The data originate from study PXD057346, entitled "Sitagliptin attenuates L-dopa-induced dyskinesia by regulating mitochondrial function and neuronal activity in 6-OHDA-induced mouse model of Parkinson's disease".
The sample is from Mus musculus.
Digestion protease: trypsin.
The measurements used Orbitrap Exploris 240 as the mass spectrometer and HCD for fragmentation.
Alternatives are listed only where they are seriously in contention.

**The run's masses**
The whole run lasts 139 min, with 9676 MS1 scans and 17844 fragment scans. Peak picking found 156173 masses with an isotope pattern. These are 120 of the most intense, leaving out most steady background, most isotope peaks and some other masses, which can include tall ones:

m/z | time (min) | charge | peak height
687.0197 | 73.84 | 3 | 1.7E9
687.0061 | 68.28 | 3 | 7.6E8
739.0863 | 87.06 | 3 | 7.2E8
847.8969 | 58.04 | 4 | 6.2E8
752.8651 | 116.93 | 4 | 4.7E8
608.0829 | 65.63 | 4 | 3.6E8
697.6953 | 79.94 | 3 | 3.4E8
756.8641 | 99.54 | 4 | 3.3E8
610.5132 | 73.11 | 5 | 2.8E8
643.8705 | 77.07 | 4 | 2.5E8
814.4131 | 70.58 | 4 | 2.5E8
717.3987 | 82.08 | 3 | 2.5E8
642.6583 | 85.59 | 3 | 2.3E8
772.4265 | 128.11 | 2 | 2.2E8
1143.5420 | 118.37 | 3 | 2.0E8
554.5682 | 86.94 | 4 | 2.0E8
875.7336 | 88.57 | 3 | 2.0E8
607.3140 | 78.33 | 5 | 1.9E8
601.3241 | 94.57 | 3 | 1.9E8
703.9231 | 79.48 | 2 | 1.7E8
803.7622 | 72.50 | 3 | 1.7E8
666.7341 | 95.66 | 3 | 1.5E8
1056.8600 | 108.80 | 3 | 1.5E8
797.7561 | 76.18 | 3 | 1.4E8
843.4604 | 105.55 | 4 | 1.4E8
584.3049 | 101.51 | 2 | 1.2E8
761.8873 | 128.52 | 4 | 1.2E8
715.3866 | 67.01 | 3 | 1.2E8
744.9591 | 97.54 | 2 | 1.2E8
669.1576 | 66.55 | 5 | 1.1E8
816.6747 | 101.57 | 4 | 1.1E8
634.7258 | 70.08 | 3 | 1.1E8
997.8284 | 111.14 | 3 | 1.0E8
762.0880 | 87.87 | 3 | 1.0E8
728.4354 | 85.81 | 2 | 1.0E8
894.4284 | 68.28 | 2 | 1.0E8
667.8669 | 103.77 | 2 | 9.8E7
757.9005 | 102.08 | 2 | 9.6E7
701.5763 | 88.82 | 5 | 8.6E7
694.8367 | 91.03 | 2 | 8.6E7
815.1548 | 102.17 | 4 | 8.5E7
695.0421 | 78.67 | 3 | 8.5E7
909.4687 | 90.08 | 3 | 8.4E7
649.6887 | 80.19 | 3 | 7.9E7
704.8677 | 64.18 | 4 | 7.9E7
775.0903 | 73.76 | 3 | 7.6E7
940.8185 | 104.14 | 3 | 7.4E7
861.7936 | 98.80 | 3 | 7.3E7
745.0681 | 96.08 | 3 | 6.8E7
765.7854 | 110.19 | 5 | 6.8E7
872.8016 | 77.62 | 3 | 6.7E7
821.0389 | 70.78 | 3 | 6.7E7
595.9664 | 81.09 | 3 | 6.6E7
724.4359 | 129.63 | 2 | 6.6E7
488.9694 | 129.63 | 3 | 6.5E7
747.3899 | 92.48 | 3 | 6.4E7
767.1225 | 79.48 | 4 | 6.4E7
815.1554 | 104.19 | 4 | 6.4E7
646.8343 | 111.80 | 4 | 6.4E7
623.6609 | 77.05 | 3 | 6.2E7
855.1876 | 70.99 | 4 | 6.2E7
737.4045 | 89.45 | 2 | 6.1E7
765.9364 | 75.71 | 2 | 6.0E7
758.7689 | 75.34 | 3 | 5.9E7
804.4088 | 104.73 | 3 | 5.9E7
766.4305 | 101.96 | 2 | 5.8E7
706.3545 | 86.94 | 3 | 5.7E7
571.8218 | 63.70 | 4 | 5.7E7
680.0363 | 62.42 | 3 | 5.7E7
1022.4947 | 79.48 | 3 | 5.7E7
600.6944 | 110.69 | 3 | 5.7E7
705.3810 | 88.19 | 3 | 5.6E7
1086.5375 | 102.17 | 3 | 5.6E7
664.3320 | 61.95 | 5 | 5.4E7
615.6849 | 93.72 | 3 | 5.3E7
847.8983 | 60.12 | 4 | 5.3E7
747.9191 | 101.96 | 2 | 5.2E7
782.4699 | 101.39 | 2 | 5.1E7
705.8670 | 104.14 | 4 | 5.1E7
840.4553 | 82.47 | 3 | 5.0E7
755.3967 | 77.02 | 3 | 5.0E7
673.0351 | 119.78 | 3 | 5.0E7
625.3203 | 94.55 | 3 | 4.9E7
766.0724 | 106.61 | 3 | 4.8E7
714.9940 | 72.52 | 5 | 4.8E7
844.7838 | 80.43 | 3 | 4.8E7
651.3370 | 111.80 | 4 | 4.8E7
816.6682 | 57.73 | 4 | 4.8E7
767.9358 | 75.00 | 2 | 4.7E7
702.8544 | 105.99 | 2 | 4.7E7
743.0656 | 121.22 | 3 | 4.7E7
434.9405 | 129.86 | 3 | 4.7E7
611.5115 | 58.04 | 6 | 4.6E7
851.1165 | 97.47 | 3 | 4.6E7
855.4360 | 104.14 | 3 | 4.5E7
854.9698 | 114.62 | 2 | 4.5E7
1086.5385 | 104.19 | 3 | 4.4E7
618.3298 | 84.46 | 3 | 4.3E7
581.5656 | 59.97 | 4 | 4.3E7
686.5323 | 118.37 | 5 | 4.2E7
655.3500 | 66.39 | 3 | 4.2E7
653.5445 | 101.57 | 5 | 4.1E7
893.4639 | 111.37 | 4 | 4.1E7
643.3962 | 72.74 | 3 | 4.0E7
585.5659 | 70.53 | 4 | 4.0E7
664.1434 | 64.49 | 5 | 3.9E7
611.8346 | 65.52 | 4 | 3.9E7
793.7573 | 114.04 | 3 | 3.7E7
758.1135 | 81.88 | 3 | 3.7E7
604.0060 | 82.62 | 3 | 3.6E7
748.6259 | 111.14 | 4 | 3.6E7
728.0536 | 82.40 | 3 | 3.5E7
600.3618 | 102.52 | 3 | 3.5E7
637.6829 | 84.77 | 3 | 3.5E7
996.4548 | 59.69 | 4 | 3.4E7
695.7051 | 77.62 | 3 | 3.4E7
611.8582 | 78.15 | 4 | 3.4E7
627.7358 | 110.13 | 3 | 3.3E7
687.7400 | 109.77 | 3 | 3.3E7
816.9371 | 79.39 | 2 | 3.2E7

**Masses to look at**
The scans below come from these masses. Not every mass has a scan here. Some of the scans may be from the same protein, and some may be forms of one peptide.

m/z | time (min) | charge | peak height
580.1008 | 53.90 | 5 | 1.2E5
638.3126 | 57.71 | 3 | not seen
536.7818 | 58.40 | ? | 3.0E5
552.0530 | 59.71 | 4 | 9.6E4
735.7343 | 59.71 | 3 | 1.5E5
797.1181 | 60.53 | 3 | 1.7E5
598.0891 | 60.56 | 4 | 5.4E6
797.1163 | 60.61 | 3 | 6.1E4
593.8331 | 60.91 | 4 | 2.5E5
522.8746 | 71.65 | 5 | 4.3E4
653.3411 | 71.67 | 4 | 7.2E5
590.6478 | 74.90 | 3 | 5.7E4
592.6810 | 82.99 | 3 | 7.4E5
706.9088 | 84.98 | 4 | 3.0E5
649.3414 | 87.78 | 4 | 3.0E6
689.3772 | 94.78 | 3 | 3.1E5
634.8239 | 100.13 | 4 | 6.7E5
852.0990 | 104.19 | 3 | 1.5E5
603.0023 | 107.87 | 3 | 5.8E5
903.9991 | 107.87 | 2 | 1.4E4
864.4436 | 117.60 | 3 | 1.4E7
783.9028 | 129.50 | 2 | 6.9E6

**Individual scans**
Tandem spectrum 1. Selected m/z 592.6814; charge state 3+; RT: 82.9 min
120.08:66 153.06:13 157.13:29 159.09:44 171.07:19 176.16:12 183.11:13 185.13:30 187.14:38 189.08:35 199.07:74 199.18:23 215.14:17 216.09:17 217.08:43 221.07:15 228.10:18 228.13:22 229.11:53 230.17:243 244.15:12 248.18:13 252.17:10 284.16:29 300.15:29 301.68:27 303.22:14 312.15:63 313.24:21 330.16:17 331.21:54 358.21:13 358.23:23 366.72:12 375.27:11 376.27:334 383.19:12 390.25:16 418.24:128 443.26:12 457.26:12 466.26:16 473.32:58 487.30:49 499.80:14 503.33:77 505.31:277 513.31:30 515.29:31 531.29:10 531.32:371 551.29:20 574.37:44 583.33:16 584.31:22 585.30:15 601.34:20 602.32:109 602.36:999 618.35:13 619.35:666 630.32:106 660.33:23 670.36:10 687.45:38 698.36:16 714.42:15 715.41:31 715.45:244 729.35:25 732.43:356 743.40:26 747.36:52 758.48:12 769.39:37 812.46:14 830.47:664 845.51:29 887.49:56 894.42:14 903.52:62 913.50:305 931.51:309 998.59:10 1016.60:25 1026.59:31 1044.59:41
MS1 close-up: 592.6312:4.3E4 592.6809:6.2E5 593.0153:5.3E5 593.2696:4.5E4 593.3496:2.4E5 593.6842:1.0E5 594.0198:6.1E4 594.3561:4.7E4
Fragment annotation:
- internal-IA-CO, 157.13
- internal-IA, 185.13
- internal-TI-CO, 187.14
- internal-DT-CO, 189.08
- internal-DT-H2O, 199.07
- internal-TI, 215.14
- internal-DT, 217.08
- internal-IN, 228.13
- internal-ID, 229.11
- whole tag, 230.17
- internal-AID, 300.15
- a1, 303.22
- internal-IDT-H2O, 312.15
- internal-IDT, 330.16
- b1, 331.21
- y4-NH3^2+, 358.21
- y4^2+, 366.72
- y1, 376.27
- a2, 390.25
- b2, 418.24
- y2-H2O, 487.30
- a3, 503.33
- y2, 505.31
- b3-H2O, 513.31
- b3, 531.32
- a4, 574.37
- y3-H2O, 601.34
- y3-NH3, 602.32
- b4, 602.36
- y3, 619.35
- a5, 687.45
- y4-H2O, 714.42
- y4-NH3, 715.41
- b5, 715.45
- y4, 732.43
- b6-H2O, 812.46
- b6, 830.47
- y5, 845.51
- a7, 903.52
- b7-H2O, 913.50
- b7, 931.51
- a8, 1016.60
- b8-H2O, 1026.59
- b8, 1044.59
ID: (tmt)-TSIAIDTIINQ(deam)K(tmt)
Assignment confidence: confident

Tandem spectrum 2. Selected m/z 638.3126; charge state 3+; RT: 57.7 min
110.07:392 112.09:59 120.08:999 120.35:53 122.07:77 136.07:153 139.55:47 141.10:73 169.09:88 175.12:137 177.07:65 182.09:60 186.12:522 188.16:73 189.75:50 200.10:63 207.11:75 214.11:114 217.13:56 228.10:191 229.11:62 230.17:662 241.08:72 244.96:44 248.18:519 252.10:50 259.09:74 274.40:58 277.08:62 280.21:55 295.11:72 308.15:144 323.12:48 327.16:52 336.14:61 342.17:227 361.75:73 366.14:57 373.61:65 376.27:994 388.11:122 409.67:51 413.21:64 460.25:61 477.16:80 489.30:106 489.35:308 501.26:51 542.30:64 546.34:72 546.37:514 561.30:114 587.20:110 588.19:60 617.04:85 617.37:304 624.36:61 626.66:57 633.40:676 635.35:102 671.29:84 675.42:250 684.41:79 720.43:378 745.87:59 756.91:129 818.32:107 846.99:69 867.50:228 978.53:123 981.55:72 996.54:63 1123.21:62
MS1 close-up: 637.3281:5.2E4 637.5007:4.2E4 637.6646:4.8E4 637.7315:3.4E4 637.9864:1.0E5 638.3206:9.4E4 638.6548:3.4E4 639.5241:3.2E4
Fragment annotation:
- Imm-F, 120.08
- a2, 186.12
- internal-QA, 200.10
- b2, 214.11
- internal-VE, 229.11
- whole tag, 230.17
- internal-EE-H2O, 241.08
- internal-EE, 259.09
- internal-EM(ox), 277.08
- b3, 342.17
- y1, 376.27
- b4, 413.21
- internal-AEEM(ox), 477.16
- y2, 489.35
- y3, 546.37
- y4, 633.40
- b6, 671.29
- y5, 720.43
- b7, 818.32
- y6, 867.50
- y7-H2O, 978.53
- y7, 996.54
ID: NVQAEEM(ox)VEFSSGLK(tmt)
Assignment confidence: confident

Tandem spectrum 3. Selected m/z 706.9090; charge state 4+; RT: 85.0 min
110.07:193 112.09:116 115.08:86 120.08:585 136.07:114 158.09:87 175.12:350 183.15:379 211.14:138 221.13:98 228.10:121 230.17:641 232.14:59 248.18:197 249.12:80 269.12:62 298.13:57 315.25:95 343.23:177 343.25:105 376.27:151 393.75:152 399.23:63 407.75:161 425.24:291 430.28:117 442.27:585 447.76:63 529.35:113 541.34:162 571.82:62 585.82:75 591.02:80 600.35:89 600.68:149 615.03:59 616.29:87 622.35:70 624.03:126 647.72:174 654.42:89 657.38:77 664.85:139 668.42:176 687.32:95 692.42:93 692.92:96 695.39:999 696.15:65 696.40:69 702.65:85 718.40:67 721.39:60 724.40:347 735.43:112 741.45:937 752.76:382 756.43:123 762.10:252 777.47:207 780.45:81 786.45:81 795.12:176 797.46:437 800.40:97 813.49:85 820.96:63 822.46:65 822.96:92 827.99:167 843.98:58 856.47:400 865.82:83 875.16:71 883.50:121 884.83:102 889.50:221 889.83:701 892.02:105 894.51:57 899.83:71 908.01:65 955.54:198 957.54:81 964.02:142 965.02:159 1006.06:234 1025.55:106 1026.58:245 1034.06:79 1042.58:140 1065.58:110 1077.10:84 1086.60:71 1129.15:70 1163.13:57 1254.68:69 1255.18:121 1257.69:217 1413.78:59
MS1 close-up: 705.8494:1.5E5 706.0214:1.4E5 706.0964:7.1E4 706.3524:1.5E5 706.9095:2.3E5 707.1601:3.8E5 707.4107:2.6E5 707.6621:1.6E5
Fragment annotation:
- Imm-R-NH3, 112.09
- y1-NH3, 158.09
- y1, 175.12
- internal-PI-CO, 183.15
- internal-PI, 211.14
- whole tag, 230.17
- y2, 232.14
- a1, 315.25
- b4^2+, 343.23
- b1, 343.25
- b5-NH3^2+, 399.23
- b5^2+, 407.75
- y4-NH3, 425.24
- b2, 430.28
- y4, 442.27
- b6-NH3^2+, 447.76
- b3, 529.35
- y5, 541.34
- b8^2+, 585.82
- b12^3+, 600.35
- b12^3+ iso1, 600.68
- b13^3+, 624.03
- y6, 654.42
- b10^2+, 664.85
- b4-NH3, 668.42
- y11^2+, 692.42
- y11^2+ iso1, 692.92
- b15^3+, 695.39
- prec-NH3^4+, 702.65
- b11^2+, 721.39
- b16^3+, 724.40
- y7, 741.45
- b17^3+, 762.10
- y13^2+, 777.47
- b18^3+, 795.12
- b5-NH3, 797.46
- y14^2+, 827.99
- y8, 856.47
- y15-NH3^2+, 883.50
- y15^2+, 892.02
- b6-NH3, 894.51
- y9, 955.54
- y16^2+, 957.54
- y17^2+, 1006.06
- b7-NH3, 1025.55
- y10, 1026.58
- b15-NH3^2+, 1034.06
- b7, 1042.58
- b16-H2O^2+, 1077.10
ID: (tmt)-ISVREPMQTGIK(tmt)AVDSLVPIGR
Assignment confidence: confident

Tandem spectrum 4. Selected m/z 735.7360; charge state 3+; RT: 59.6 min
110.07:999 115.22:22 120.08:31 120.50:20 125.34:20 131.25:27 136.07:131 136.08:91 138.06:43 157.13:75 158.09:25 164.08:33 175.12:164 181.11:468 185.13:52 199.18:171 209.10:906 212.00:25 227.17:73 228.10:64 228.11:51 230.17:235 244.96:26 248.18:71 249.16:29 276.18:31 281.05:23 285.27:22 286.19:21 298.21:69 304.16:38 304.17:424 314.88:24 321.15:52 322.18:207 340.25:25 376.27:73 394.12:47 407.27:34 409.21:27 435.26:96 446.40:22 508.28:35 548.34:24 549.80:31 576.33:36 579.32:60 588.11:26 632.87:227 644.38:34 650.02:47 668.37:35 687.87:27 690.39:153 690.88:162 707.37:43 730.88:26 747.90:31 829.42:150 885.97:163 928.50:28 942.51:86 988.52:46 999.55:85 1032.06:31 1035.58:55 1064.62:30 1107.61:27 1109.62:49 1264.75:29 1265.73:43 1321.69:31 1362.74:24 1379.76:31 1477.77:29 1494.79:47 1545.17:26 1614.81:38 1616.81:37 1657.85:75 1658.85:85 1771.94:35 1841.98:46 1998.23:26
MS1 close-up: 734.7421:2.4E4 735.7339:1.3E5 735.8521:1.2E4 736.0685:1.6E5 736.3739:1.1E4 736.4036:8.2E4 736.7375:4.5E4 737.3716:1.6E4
Fragment annotation:
- Imm-H, 110.07
- Imm-Y, 136.07
- internal-AL-CO, 157.13
- y1-NH3, 158.09
- y1, 175.12
- a2, 181.11
- internal-AL, 185.13
- internal-LI-CO, 199.18
- b2, 209.10
- internal-LI, 227.17
- whole tag, 230.17
- internal-ALI, 298.21
- b3-H2O, 304.17
- y2-NH3, 321.15
- b3, 322.18
- internal-LII, 340.25
- internal-YDD, 394.12
- a4, 407.27
- y3, 409.21
- b4, 435.26
- y4, 508.28
- b5, 548.34
- y8^2+, 576.33
- y5, 579.32
- y9^2+, 632.87
- internal-SK(tmt)QA, 644.38
- y10^2+, 690.39
- y10^2+ iso1, 690.88
- y6, 707.37
- y11^2+, 747.90
- y12^2+, 829.42
- y13^2+, 885.97
- y14^2+, 942.51
- y7, 1064.62
- y9, 1264.75
- y10-NH3, 1362.74
- y10, 1379.76
- y11-NH3, 1477.77
- y11, 1494.79
- y12, 1657.85
- y12 iso1, 1658.85
ID: HALIIYDDLSK(tmt)QAVAYR
Assignment confidence: confident

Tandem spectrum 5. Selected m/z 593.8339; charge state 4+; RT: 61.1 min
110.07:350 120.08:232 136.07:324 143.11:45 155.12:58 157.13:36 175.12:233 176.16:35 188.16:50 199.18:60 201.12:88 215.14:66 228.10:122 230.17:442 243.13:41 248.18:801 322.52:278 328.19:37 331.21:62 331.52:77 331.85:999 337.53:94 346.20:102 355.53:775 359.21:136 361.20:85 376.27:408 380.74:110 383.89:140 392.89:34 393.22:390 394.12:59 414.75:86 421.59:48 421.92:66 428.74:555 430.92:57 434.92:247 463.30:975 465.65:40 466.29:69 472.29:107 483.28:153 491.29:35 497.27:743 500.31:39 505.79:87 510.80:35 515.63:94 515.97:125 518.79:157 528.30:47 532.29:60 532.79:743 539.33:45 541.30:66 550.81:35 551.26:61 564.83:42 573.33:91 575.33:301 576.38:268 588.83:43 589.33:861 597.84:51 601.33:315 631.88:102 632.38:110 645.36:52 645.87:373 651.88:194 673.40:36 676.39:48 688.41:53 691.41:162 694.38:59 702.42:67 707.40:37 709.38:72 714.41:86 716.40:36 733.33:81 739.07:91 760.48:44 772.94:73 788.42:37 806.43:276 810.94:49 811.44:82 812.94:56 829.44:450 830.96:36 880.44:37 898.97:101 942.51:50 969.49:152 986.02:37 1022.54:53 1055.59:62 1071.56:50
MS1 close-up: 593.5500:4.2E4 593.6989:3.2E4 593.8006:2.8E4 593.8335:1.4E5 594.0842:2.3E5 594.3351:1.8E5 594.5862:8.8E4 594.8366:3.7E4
Fragment annotation: none made
ID: no confident match

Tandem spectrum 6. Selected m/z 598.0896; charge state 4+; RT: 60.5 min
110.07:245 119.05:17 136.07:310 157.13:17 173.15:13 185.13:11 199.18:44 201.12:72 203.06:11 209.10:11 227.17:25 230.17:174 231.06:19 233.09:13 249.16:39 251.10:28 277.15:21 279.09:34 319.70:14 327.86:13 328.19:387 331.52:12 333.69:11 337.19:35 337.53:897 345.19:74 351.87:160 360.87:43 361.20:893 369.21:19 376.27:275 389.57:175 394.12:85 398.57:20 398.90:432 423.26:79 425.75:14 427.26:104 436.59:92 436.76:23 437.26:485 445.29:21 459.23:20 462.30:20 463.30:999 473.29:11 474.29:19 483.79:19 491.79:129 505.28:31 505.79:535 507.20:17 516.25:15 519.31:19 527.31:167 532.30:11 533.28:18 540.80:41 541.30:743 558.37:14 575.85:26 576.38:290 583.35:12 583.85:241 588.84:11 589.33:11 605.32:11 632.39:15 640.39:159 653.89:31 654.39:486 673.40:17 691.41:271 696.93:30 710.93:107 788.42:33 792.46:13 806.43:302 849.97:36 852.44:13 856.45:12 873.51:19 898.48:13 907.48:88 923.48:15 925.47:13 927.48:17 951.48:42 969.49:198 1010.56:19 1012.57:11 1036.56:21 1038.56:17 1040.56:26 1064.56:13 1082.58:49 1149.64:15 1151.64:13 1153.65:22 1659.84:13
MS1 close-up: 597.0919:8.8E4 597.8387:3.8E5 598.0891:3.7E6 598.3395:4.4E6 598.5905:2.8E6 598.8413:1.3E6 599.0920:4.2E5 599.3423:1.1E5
Fragment annotation:
- Imm-H, 110.07
- Imm-Y, 136.07
- internal-AL-CO, 157.13
- internal-AL, 185.13
- internal-LI-CO, 199.18
- internal-LS, 201.12
- internal-DD-CO, 203.06
- internal-HA, 209.10
- internal-LI, 227.17
- whole tag, 230.17
- internal-DD, 231.06
- internal-IY-CO, 249.16
- internal-YD-CO, 251.10
- internal-IY, 277.15
- internal-YD, 279.09
- b5^3+, 337.53
- b1, 345.19
- b6^3+, 361.20
- y1, 376.27
- internal-YDD, 394.12
- b7^3+, 398.90
- b8^3+, 436.59
- b4^2+, 437.26
- y2-H2O, 445.29
- b2, 459.23
- y2, 463.30
- b9^3+, 474.29
- b5^2+, 505.79
- internal-IYDD, 507.20
- b3, 516.25
- b6-H2O^2+, 532.30
- y7-NH3^2+, 533.28
- b6^2+, 541.30
- y3-H2O, 558.37
- y3, 576.38
- b7-H2O^2+, 588.84
- b7-NH3^2+, 589.33
- b12^3+, 605.32
- b8^2+, 654.39
- y4-H2O, 673.40
- y4, 691.41
- b9^2+, 710.93
- y5-H2O, 788.42
- b10^2+, 792.46
- y5, 806.43
- b11^2+, 849.97
- b4, 873.51
- b12-H2O^2+, 898.48
- b12^2+, 907.48
- y6-H2O, 951.48
- y6, 969.49
- b5, 1010.56
- y7-H2O, 1064.56
- y7, 1082.58
ID: (tmt)-DNGK(tmt)HALIIYDDLSK(tmt)
Assignment confidence: confident

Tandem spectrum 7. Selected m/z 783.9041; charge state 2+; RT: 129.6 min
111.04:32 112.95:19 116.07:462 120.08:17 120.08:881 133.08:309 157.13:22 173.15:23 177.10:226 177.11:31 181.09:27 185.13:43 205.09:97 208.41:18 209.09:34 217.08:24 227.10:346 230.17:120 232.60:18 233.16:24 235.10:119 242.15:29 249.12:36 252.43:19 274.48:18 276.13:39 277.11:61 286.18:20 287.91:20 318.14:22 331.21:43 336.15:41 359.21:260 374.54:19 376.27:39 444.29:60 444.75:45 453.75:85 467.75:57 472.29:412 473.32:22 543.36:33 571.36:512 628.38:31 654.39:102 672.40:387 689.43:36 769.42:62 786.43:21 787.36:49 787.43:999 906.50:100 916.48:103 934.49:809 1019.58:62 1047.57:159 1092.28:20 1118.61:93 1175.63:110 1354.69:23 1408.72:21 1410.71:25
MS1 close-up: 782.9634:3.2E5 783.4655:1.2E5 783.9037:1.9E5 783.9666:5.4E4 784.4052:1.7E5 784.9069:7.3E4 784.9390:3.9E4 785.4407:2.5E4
Fragment annotation:
- y1, 116.07
- Imm-F, 120.08
- internal-LA-CO, 157.13
- internal-GF-CO, 177.10
- internal-LA, 185.13
- internal-GF, 205.09
- internal-TN(deam), 217.08
- y2-H2O, 227.10
- whole tag, 230.17
- internal-LAG, 242.15
- internal-FE-CO, 249.12
- internal-AGF, 276.13
- internal-FE, 277.11
- a1, 331.21
- b1, 359.21
- a2, 444.29
- b2, 472.29
- a3, 543.36
- b3, 571.36
- b4-H2O, 654.39
- b4, 672.40
- b5-H2O, 769.42
- b5, 787.43
- a6, 906.50
- b6-H2O, 916.48
- b6, 934.49
- a7, 1019.58
- b7, 1047.57
- b8, 1118.61
- b9, 1175.63
ID: (tmt)-EIVTN(deam)FLAGFEP
Assignment confidence: confident

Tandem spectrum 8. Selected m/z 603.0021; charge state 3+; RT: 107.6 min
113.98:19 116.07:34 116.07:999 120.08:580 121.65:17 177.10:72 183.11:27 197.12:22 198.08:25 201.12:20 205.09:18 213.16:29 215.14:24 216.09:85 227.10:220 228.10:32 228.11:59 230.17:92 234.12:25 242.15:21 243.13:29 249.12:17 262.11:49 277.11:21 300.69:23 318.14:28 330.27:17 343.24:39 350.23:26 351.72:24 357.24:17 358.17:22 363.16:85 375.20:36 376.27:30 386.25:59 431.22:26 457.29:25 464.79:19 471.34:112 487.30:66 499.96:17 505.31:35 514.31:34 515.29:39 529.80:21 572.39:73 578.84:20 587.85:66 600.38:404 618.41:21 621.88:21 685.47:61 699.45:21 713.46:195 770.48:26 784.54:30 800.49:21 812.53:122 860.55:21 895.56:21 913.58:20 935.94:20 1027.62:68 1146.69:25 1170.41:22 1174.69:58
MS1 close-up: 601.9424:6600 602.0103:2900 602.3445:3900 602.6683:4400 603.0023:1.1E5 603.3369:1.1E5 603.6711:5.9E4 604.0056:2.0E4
Against scan 7, this peptide measures about 240.19 Da heavier. Shared peaks include that scan's y1. Shifted by that mass: that scan's b5 to 1027.62 (b7 here), b6 to 1174.69 (b8 here).
Fragment annotation:
- y1, 116.07
- Imm-F, 120.08
- internal-GF-CO, 177.10
- internal-VT-H2O, 183.11
- internal-TN-H2O, 198.08
- internal-VT, 201.12
- internal-GF, 205.09
- internal-IV, 213.16
- internal-EI-CO, 215.14
- internal-TN, 216.09
- y2-H2O, 227.10
- whole tag, 230.17
- internal-NF-CO, 234.12
- internal-LAG, 242.15
- internal-EI, 243.13
- internal-FE-CO, 249.12
- internal-NF, 262.11
- internal-FE, 277.11
- b3^2+, 300.69
- b4^2+, 357.24
- internal-TNF, 363.16
- internal-NFL, 375.20
- b6^2+, 457.29
- b2, 471.34
- internal-K(tmt)E, 487.30
- b7-H2O^2+, 505.31
- b7^2+, 514.31
- a3, 572.39
- b8-H2O^2+, 578.84
- b8^2+, 587.85
- b3, 600.38
- a4, 685.47
- internal-K(tmt)EIV, 699.45
- b4, 713.46
- a5, 784.54
- b5, 812.53
- b6-H2O, 895.56
- b6, 913.58
- b7, 1027.62
- a8, 1146.69
- b8, 1174.69
ID: LK(tmt)EIVTNFLAGFEP
Assignment confidence: confident

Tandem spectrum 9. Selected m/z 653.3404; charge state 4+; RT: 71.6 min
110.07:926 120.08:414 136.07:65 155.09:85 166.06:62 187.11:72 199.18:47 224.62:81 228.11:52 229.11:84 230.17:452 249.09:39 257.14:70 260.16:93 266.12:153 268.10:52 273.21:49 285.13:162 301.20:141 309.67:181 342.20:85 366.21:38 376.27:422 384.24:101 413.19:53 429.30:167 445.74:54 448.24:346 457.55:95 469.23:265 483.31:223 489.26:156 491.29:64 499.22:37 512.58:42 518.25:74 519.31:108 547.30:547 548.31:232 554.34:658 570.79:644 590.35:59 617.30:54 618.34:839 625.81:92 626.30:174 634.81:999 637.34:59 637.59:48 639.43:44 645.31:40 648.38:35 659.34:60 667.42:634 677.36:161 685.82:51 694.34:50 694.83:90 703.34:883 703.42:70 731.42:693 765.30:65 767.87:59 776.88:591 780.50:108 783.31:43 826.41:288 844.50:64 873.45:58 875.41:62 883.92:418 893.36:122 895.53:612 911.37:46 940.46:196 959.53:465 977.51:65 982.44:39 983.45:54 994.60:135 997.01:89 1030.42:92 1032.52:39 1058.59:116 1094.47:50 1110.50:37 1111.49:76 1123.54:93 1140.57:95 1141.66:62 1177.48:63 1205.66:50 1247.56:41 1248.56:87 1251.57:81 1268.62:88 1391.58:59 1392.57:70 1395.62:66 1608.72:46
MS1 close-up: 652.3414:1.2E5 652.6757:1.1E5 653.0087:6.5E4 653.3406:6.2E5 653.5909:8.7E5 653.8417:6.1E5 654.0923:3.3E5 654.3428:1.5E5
Fragment annotation:
- Imm-H, 110.07
- Imm-F, 120.08
- Imm-Y, 136.07
- internal-ID, 229.11
- whole tag, 230.17
- internal-FH-CO, 257.14
- internal-HQ, 266.12
- a1, 273.21
- internal-FH, 285.13
- b1, 301.20
- internal-LID, 342.20
- y1, 376.27
- b2-CH4SO, 384.24
- internal-FHQ, 413.19
- y6^2+, 445.74
- b2, 448.24
- y10^3+, 469.23
- b3-CH4SO, 483.31
- y7^2+, 489.26
- y2, 491.29
- internal-DVFH, 499.22
- y11^3+, 518.25
- a3, 519.31
- b3, 547.30
- y3, 548.31
- b4-CH4SO, 554.34
- y8^2+, 570.79
- a4, 590.35
- b4, 618.34
- y9-H2O^2+, 625.81
- y9-NH3^2+, 626.30
- y9^2+, 634.81
- prec-CH4SO^4+, 637.34
- prec-CH4SO^4+ iso1, 637.59
- y4-H2O, 659.34
- b5-CH4SO, 667.42
- y4, 677.36
- y10-H2O^2+, 694.34
- y10-NH3^2+, 694.83
- y10^2+, 703.34
- b5, 731.42
- y11-H2O^2+, 767.87
- y11^2+, 776.88
- b6-CH4SO, 780.50
- y12^2+, 826.41
- b6, 844.50
- y6-NH3, 873.45
- y13-NH3^2+, 875.41
- y13^2+, 883.92
- b7-CH4SO, 895.53
- y14^2+, 940.46
- b7, 959.53
- y7, 977.51
- b8-CH4SO, 994.60
- y15^2+, 997.01
- y16^2+, 1032.52
- b8, 1058.59
- y8-NH3, 1123.54
- y8, 1140.57
- b9-CH4SO, 1141.66
- b9, 1205.66
- y9, 1268.62
ID: (tmt)-AM(ox)VALIDVFHQYSGREGDK(tmt)
Assignment confidence: confident

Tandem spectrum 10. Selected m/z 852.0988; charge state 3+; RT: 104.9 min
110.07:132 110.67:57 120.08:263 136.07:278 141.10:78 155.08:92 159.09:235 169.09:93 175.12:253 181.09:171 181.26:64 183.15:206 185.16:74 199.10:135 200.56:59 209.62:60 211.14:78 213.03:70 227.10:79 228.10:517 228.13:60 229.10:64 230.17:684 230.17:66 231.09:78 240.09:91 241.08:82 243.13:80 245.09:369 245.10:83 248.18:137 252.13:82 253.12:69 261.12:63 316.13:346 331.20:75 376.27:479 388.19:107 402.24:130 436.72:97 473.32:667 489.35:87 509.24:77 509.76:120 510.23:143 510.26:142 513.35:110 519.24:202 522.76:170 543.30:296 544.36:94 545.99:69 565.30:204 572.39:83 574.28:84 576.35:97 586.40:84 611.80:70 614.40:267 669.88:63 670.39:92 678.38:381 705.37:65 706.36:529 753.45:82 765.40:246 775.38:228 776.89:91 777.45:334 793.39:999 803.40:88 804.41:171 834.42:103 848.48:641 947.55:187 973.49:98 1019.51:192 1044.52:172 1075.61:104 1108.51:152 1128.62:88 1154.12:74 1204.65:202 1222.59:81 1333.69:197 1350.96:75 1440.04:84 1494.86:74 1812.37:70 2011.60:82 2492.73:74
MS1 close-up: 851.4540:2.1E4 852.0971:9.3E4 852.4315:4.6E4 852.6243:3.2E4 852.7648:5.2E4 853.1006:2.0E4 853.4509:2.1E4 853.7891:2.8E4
Fragment annotation:
- Imm-Y, 136.07
- y1, 175.12
- internal-AGV, 228.13
- whole tag, 230.17
- internal-PM(ox)A, 316.13
- y3, 331.20
- y4, 402.24
- b3, 543.30
- y5, 565.30
- y6, 678.38
- b4, 706.36
- a5, 765.40
- b5-H2O, 775.38
- y7, 777.45
- b5, 793.39
- y8, 848.48
- y9, 947.55
- b8-CH4SO, 1044.52
- y10, 1075.61
- b8, 1108.51
- y11, 1204.65
- y12, 1333.69
ID: (tmt)-QGQYSPM(ox)AIEEQVAVIYAGVR
Assignment confidence: confident

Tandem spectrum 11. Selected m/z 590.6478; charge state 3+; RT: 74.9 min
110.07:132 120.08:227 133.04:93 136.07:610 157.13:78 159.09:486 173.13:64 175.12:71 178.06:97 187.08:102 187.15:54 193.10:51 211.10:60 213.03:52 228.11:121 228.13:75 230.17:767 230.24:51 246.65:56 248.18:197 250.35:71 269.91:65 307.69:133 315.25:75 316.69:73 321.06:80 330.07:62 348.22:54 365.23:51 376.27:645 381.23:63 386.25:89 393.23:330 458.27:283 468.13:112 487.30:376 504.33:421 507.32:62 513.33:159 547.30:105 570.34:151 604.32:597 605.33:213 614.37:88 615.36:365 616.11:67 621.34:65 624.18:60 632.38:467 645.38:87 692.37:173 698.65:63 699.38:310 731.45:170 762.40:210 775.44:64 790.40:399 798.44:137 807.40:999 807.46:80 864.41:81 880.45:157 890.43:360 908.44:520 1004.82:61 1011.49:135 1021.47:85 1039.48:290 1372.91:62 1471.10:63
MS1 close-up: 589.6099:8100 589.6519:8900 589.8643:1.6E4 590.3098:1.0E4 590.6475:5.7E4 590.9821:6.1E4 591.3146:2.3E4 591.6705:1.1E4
Fragment annotation:
- Imm-F, 120.08
- whole tag, 230.17
- a1, 315.25
- y3^2+, 316.69
- y1, 376.27
- b2, 458.27
- y2-NH3, 487.30
- y2, 504.33
- y3-H2O, 614.37
- y3-NH3, 615.36
- y3, 632.38
- b4, 692.37
- y4, 731.45
- b5, 807.40
- a6, 880.45
- b6-H2O, 890.43
- b6, 908.44
- a7, 1011.49
- b7-H2O, 1021.47
- b7, 1039.48
ID: (tmt)-LDFSDTMVQQK(tmt)
Assignment confidence: confident

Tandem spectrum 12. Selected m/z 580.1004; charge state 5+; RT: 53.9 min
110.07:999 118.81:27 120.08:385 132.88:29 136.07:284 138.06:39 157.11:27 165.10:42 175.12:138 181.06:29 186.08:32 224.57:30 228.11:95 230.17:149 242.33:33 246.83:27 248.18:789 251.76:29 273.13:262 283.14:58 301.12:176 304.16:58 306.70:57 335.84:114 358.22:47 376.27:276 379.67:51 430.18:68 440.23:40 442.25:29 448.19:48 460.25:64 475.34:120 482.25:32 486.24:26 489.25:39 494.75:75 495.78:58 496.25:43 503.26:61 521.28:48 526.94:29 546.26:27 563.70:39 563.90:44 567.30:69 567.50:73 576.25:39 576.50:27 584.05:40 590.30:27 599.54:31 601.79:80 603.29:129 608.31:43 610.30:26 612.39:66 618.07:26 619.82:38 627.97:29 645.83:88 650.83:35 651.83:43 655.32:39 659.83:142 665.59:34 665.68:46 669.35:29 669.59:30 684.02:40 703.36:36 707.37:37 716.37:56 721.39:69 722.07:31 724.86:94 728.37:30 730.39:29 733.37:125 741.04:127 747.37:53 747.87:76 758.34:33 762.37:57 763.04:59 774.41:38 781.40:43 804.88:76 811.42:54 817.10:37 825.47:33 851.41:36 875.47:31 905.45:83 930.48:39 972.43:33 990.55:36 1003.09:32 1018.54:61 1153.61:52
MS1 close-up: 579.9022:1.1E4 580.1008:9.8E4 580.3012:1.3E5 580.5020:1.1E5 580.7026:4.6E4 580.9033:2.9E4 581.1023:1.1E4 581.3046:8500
Fragment annotation:
- Imm-H, 110.07
- Imm-Y, 136.07
- whole tag, 230.17
- y3^2+, 306.70
- b2, 358.22
- y1, 376.27
- y2, 475.34
- b3, 521.28
- prec-CH4SO^5+, 567.30
- prec-CH4SO^5+ iso1, 567.50
- prec-H2O^5+, 576.50
- b4-H2O, 590.30
- b4, 608.31
- y3, 612.39
- b5, 721.39
- b11^2+, 747.37
- b11^2+ iso1, 747.87
- b16^3+, 762.37
- b12^2+, 804.88
ID: (tmt)-GAYSLSIRDWDDM(ox)K(tmt)GDHVK(tmt)
Assignment confidence: confident

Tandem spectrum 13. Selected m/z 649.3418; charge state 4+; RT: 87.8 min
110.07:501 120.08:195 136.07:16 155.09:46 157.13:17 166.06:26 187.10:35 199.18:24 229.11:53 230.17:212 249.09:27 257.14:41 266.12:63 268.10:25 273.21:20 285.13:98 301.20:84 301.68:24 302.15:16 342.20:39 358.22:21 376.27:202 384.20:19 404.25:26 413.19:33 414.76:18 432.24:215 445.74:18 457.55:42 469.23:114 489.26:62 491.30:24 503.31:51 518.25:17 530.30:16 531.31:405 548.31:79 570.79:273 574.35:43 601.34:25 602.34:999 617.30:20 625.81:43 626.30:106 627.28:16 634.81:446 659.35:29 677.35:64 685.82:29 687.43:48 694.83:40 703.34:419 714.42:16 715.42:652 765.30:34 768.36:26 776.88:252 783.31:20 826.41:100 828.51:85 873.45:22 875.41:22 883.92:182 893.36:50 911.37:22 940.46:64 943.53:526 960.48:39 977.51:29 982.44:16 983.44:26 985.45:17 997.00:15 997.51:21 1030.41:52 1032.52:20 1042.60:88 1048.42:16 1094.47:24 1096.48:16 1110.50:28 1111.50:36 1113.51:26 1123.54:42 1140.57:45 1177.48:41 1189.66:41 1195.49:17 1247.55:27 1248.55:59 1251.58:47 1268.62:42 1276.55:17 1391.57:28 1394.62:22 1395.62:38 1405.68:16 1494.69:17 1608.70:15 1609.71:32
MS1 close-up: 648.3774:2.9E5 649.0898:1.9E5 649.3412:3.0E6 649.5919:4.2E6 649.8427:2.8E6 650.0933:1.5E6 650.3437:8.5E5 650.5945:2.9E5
Relative to scan 9, the neutral mass is about 15.99 Da lighter. Recurring here: scan 9's y10^3+, y11^2+, y11^3+, y12^2+, y13^2+, y14^2+, y15^2+ and y16^2+. Moved by the same mass: scan 9's b2 to 432.24, b3 to 531.31, b4 to 602.34, b5 to 715.42, b6 to 828.51.
Fragment annotation:
- Imm-H, 110.07
- Imm-F, 120.08
- Imm-Y, 136.07
- internal-ID, 229.11
- whole tag, 230.17
- internal-FH-CO, 257.14
- internal-HQ, 266.12
- a1, 273.21
- internal-FH, 285.13
- b1, 301.20
- internal-MVA, 302.15
- internal-LID, 342.20
- y1, 376.27
- internal-VFH, 384.20
- a2, 404.25
- internal-FHQ, 413.19
- b2, 432.24
- y6^2+, 445.74
- y10^3+, 469.23
- y7^2+, 489.26
- y2, 491.30
- a3, 503.31
- y11^3+, 518.25
- y3-H2O, 530.30
- b3, 531.31
- y3, 548.31
- y8^2+, 570.79
- a4, 574.35
- b4, 602.34
- y9-H2O^2+, 625.81
- y9-NH3^2+, 626.30
- y9^2+, 634.81
- y4-H2O, 659.35
- y4, 677.35
- a5, 687.43
- y10-NH3^2+, 694.83
- y10^2+, 703.34
- b5, 715.42
- y11-NH3^2+, 768.36
- y11^2+, 776.88
- y12^2+, 826.41
- b6, 828.51
- y6-NH3, 873.45
- y13-NH3^2+, 875.41
- y13^2+, 883.92
- y14^2+, 940.46
- b7, 943.53
- y7-NH3, 960.48
- y7, 977.51
- y15^2+, 997.00
- y15^2+ iso1, 997.51
- y16^2+, 1032.52
- b8, 1042.60
- y8-NH3, 1123.54
- y8, 1140.57
- b9, 1189.66
- y9-NH3, 1251.58
- y9, 1268.62
- y10, 1405.68
ID: (tmt)-AMVALIDVFHQYSGREGDK(tmt)
Assignment confidence: confident

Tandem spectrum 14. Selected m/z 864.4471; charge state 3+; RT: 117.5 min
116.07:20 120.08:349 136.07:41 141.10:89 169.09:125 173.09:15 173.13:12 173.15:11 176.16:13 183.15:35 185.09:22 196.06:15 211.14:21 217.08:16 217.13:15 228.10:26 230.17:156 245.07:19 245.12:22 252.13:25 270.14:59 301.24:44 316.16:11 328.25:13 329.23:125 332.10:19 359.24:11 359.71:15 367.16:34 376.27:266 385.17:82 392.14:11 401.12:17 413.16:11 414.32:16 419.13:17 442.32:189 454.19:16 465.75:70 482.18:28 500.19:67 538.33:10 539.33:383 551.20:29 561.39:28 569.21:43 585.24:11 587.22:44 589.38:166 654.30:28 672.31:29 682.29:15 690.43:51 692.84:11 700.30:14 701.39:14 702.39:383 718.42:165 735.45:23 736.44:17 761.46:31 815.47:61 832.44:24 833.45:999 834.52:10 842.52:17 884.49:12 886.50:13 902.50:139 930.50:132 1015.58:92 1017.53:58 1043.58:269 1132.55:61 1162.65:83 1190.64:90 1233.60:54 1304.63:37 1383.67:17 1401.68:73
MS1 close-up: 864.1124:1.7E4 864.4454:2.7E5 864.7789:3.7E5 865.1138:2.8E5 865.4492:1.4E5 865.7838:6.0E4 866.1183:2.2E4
Fragment annotation:
- Imm-F, 120.08
- Imm-Y, 136.07
- internal-PA-CO, 141.10
- internal-PA, 169.09
- internal-AT, 173.09
- internal-PL-CO, 183.15
- internal-PL, 211.14
- internal-TD, 217.08
- internal-FP-CO, 217.13
- whole tag, 230.17
- internal-ED, 245.07
- internal-FP, 245.12
- internal-PAT-H2O, 252.13
- internal-PAT, 270.14
- a1, 301.24
- internal-FPA, 316.16
- b1, 329.23
- internal-TDD, 332.10
- y1-NH3, 359.24
- y1, 376.27
- internal-PATD, 385.17
- internal-FED, 392.14
- a2, 414.32
- internal-TDDS, 419.13
- b2, 442.32
- internal-PATDD, 500.19
- y2, 539.33
- a3, 561.39
- internal-PATDDS, 587.22
- b3, 589.38
- a4, 690.43
- y3, 702.39
- b4, 718.42
- y4, 815.47
- b5, 833.45
- y5-H2O, 884.49
- y5, 902.50
- b6, 930.50
- a7, 1015.58
- y6, 1017.53
- b7, 1043.58
- y7, 1132.55
- a8, 1162.65
- b8, 1190.64
- y8, 1233.60
- y9, 1304.63
- y10-H2O, 1383.67
- y10, 1401.68
ID: (tmt)-VLFEDPLFPATDDSLYYK(tmt)
Assignment confidence: confident

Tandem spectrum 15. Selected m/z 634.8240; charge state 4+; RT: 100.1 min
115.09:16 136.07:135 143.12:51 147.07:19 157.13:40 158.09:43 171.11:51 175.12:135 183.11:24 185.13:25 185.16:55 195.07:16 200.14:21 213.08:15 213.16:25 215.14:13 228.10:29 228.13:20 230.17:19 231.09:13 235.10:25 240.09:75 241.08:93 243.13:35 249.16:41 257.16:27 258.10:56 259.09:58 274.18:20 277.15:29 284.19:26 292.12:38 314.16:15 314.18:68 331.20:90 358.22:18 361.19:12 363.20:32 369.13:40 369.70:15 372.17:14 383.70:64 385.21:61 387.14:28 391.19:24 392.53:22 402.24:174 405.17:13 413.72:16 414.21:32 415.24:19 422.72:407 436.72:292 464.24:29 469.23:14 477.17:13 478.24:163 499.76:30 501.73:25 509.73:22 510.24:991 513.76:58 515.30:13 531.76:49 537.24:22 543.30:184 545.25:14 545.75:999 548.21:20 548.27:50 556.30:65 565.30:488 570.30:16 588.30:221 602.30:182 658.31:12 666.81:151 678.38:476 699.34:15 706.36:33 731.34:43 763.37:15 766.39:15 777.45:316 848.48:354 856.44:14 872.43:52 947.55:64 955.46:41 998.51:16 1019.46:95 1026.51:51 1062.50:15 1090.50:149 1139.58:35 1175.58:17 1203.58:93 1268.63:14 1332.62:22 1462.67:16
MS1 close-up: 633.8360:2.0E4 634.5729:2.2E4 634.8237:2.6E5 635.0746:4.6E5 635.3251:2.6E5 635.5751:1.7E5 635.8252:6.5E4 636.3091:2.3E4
Compared with scan 10, the neutral mass is about 18.01 Da lighter. The peaks in common include scan 10's y1, y3, y4, y5, y6, y7, y8 and y9. Shifted by that mass: that scan's b8 to 1090.50.
Fragment annotation:
- Imm-Y, 136.07
- y1-NH3, 158.09
- y1, 175.12
- internal-AGV, 228.13
- whole tag, 230.17
- y2-NH3, 257.16
- y2, 274.18
- internal-AVI, 284.19
- internal-YAG, 292.12
- internal-AIE, 314.16
- y3-NH3, 314.18
- y3, 331.20
- b1, 358.22
- internal-EEQ-H2O, 369.13
- internal-IEE, 372.17
- y4-NH3, 385.21
- internal-EEQ, 387.14
- internal-YAGV, 391.19
- y4, 402.24
- b2, 415.24
- internal-YS(-h2o)PM(ox), 477.17
- a3, 515.30
- b3, 543.30
- y5-NH3, 548.27
- y5, 565.30
- y6, 678.38
- b4, 706.36
- y7, 777.45
- y8, 848.48
- b6, 872.43
- y9, 947.55
- b7-CH4SO, 955.46
- b7, 1019.46
- b8-CH4SO, 1026.51
- a8, 1062.50
- b8, 1090.50
- b9-CH4SO, 1139.58
- a9, 1175.58
- b9, 1203.58
- prec^2+, 1268.63
- b10, 1332.62
ID: (tmt)-QGQYS(-h2o)PM(ox)AIEEQVAVIYAGVR
Assignment confidence: probable

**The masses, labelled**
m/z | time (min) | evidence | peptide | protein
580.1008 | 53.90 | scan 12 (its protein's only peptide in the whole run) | (tmt)-GAYSLSIRDWDDM(ox)K(tmt)GDHVK(tmt) | Fyn (rests on one peptide)
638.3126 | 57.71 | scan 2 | NVQAEEM(ox)VEFSSGLK(tmt) | Atp5f1a
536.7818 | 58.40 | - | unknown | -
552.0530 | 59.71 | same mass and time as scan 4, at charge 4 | HALIIYDDLSK(tmt)QAVAYR | Atp5f1a
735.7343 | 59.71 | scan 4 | HALIIYDDLSK(tmt)QAVAYR | Atp5f1a
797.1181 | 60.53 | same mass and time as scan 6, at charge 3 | (tmt)-DNGK(tmt)HALIIYDDLSK(tmt) | Atp5f1a
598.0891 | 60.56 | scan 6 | (tmt)-DNGK(tmt)HALIIYDDLSK(tmt) | Atp5f1a
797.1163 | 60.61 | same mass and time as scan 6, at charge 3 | (tmt)-DNGK(tmt)HALIIYDDLSK(tmt) | Atp5f1a
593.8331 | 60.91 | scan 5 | unknown | -
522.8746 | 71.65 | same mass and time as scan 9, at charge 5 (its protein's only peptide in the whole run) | (tmt)-AM(ox)VALIDVFHQYSGREGDK(tmt) | S100b (rests on one peptide)
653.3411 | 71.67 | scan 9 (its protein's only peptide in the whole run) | (tmt)-AM(ox)VALIDVFHQYSGREGDK(tmt) | S100b (rests on one peptide)
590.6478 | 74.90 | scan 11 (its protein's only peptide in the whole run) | (tmt)-LDFSDTMVQQK(tmt) | Pkn2 (rests on one peptide)
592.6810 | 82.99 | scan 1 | (tmt)-TSIAIDTIINQ(deam)K(tmt) | Atp5f1a
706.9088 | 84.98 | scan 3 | (tmt)-ISVREPMQTGIK(tmt)AVDSLVPIGR | Atp5f1a
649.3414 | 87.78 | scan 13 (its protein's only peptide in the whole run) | (tmt)-AMVALIDVFHQYSGREGDK(tmt) | S100b (rests on one peptide)
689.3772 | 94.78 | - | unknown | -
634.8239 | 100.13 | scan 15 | (tmt)-QGQYS(-h2o)PM(ox)AIEEQVAVIYAGVR | Atp5f1a
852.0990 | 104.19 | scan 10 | (tmt)-QGQYSPM(ox)AIEEQVAVIYAGVR | Atp5f1a
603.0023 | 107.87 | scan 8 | LK(tmt)EIVTNFLAGFEP | Atp5f1a
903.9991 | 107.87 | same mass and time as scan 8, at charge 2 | LK(tmt)EIVTNFLAGFEP | Atp5f1a
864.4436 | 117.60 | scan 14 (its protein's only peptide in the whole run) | (tmt)-VLFEDPLFPATDDSLYYK(tmt) | Capn5 (rests on one peptide)
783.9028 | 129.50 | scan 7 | (tmt)-EIVTN(deam)FLAGFEP | Atp5f1a

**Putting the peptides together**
- Scans 1, 2, 3, 4, 6, 7, 8, 10 and 15: 8 peptides of ATP synthase F(1) complex subunit alpha, mitochondrial (Atp5f1a, Q03265). These scans cover residues 89-103, 183-204, 219-230, 302-322, 473-493 and 540-553 of its 553 residues.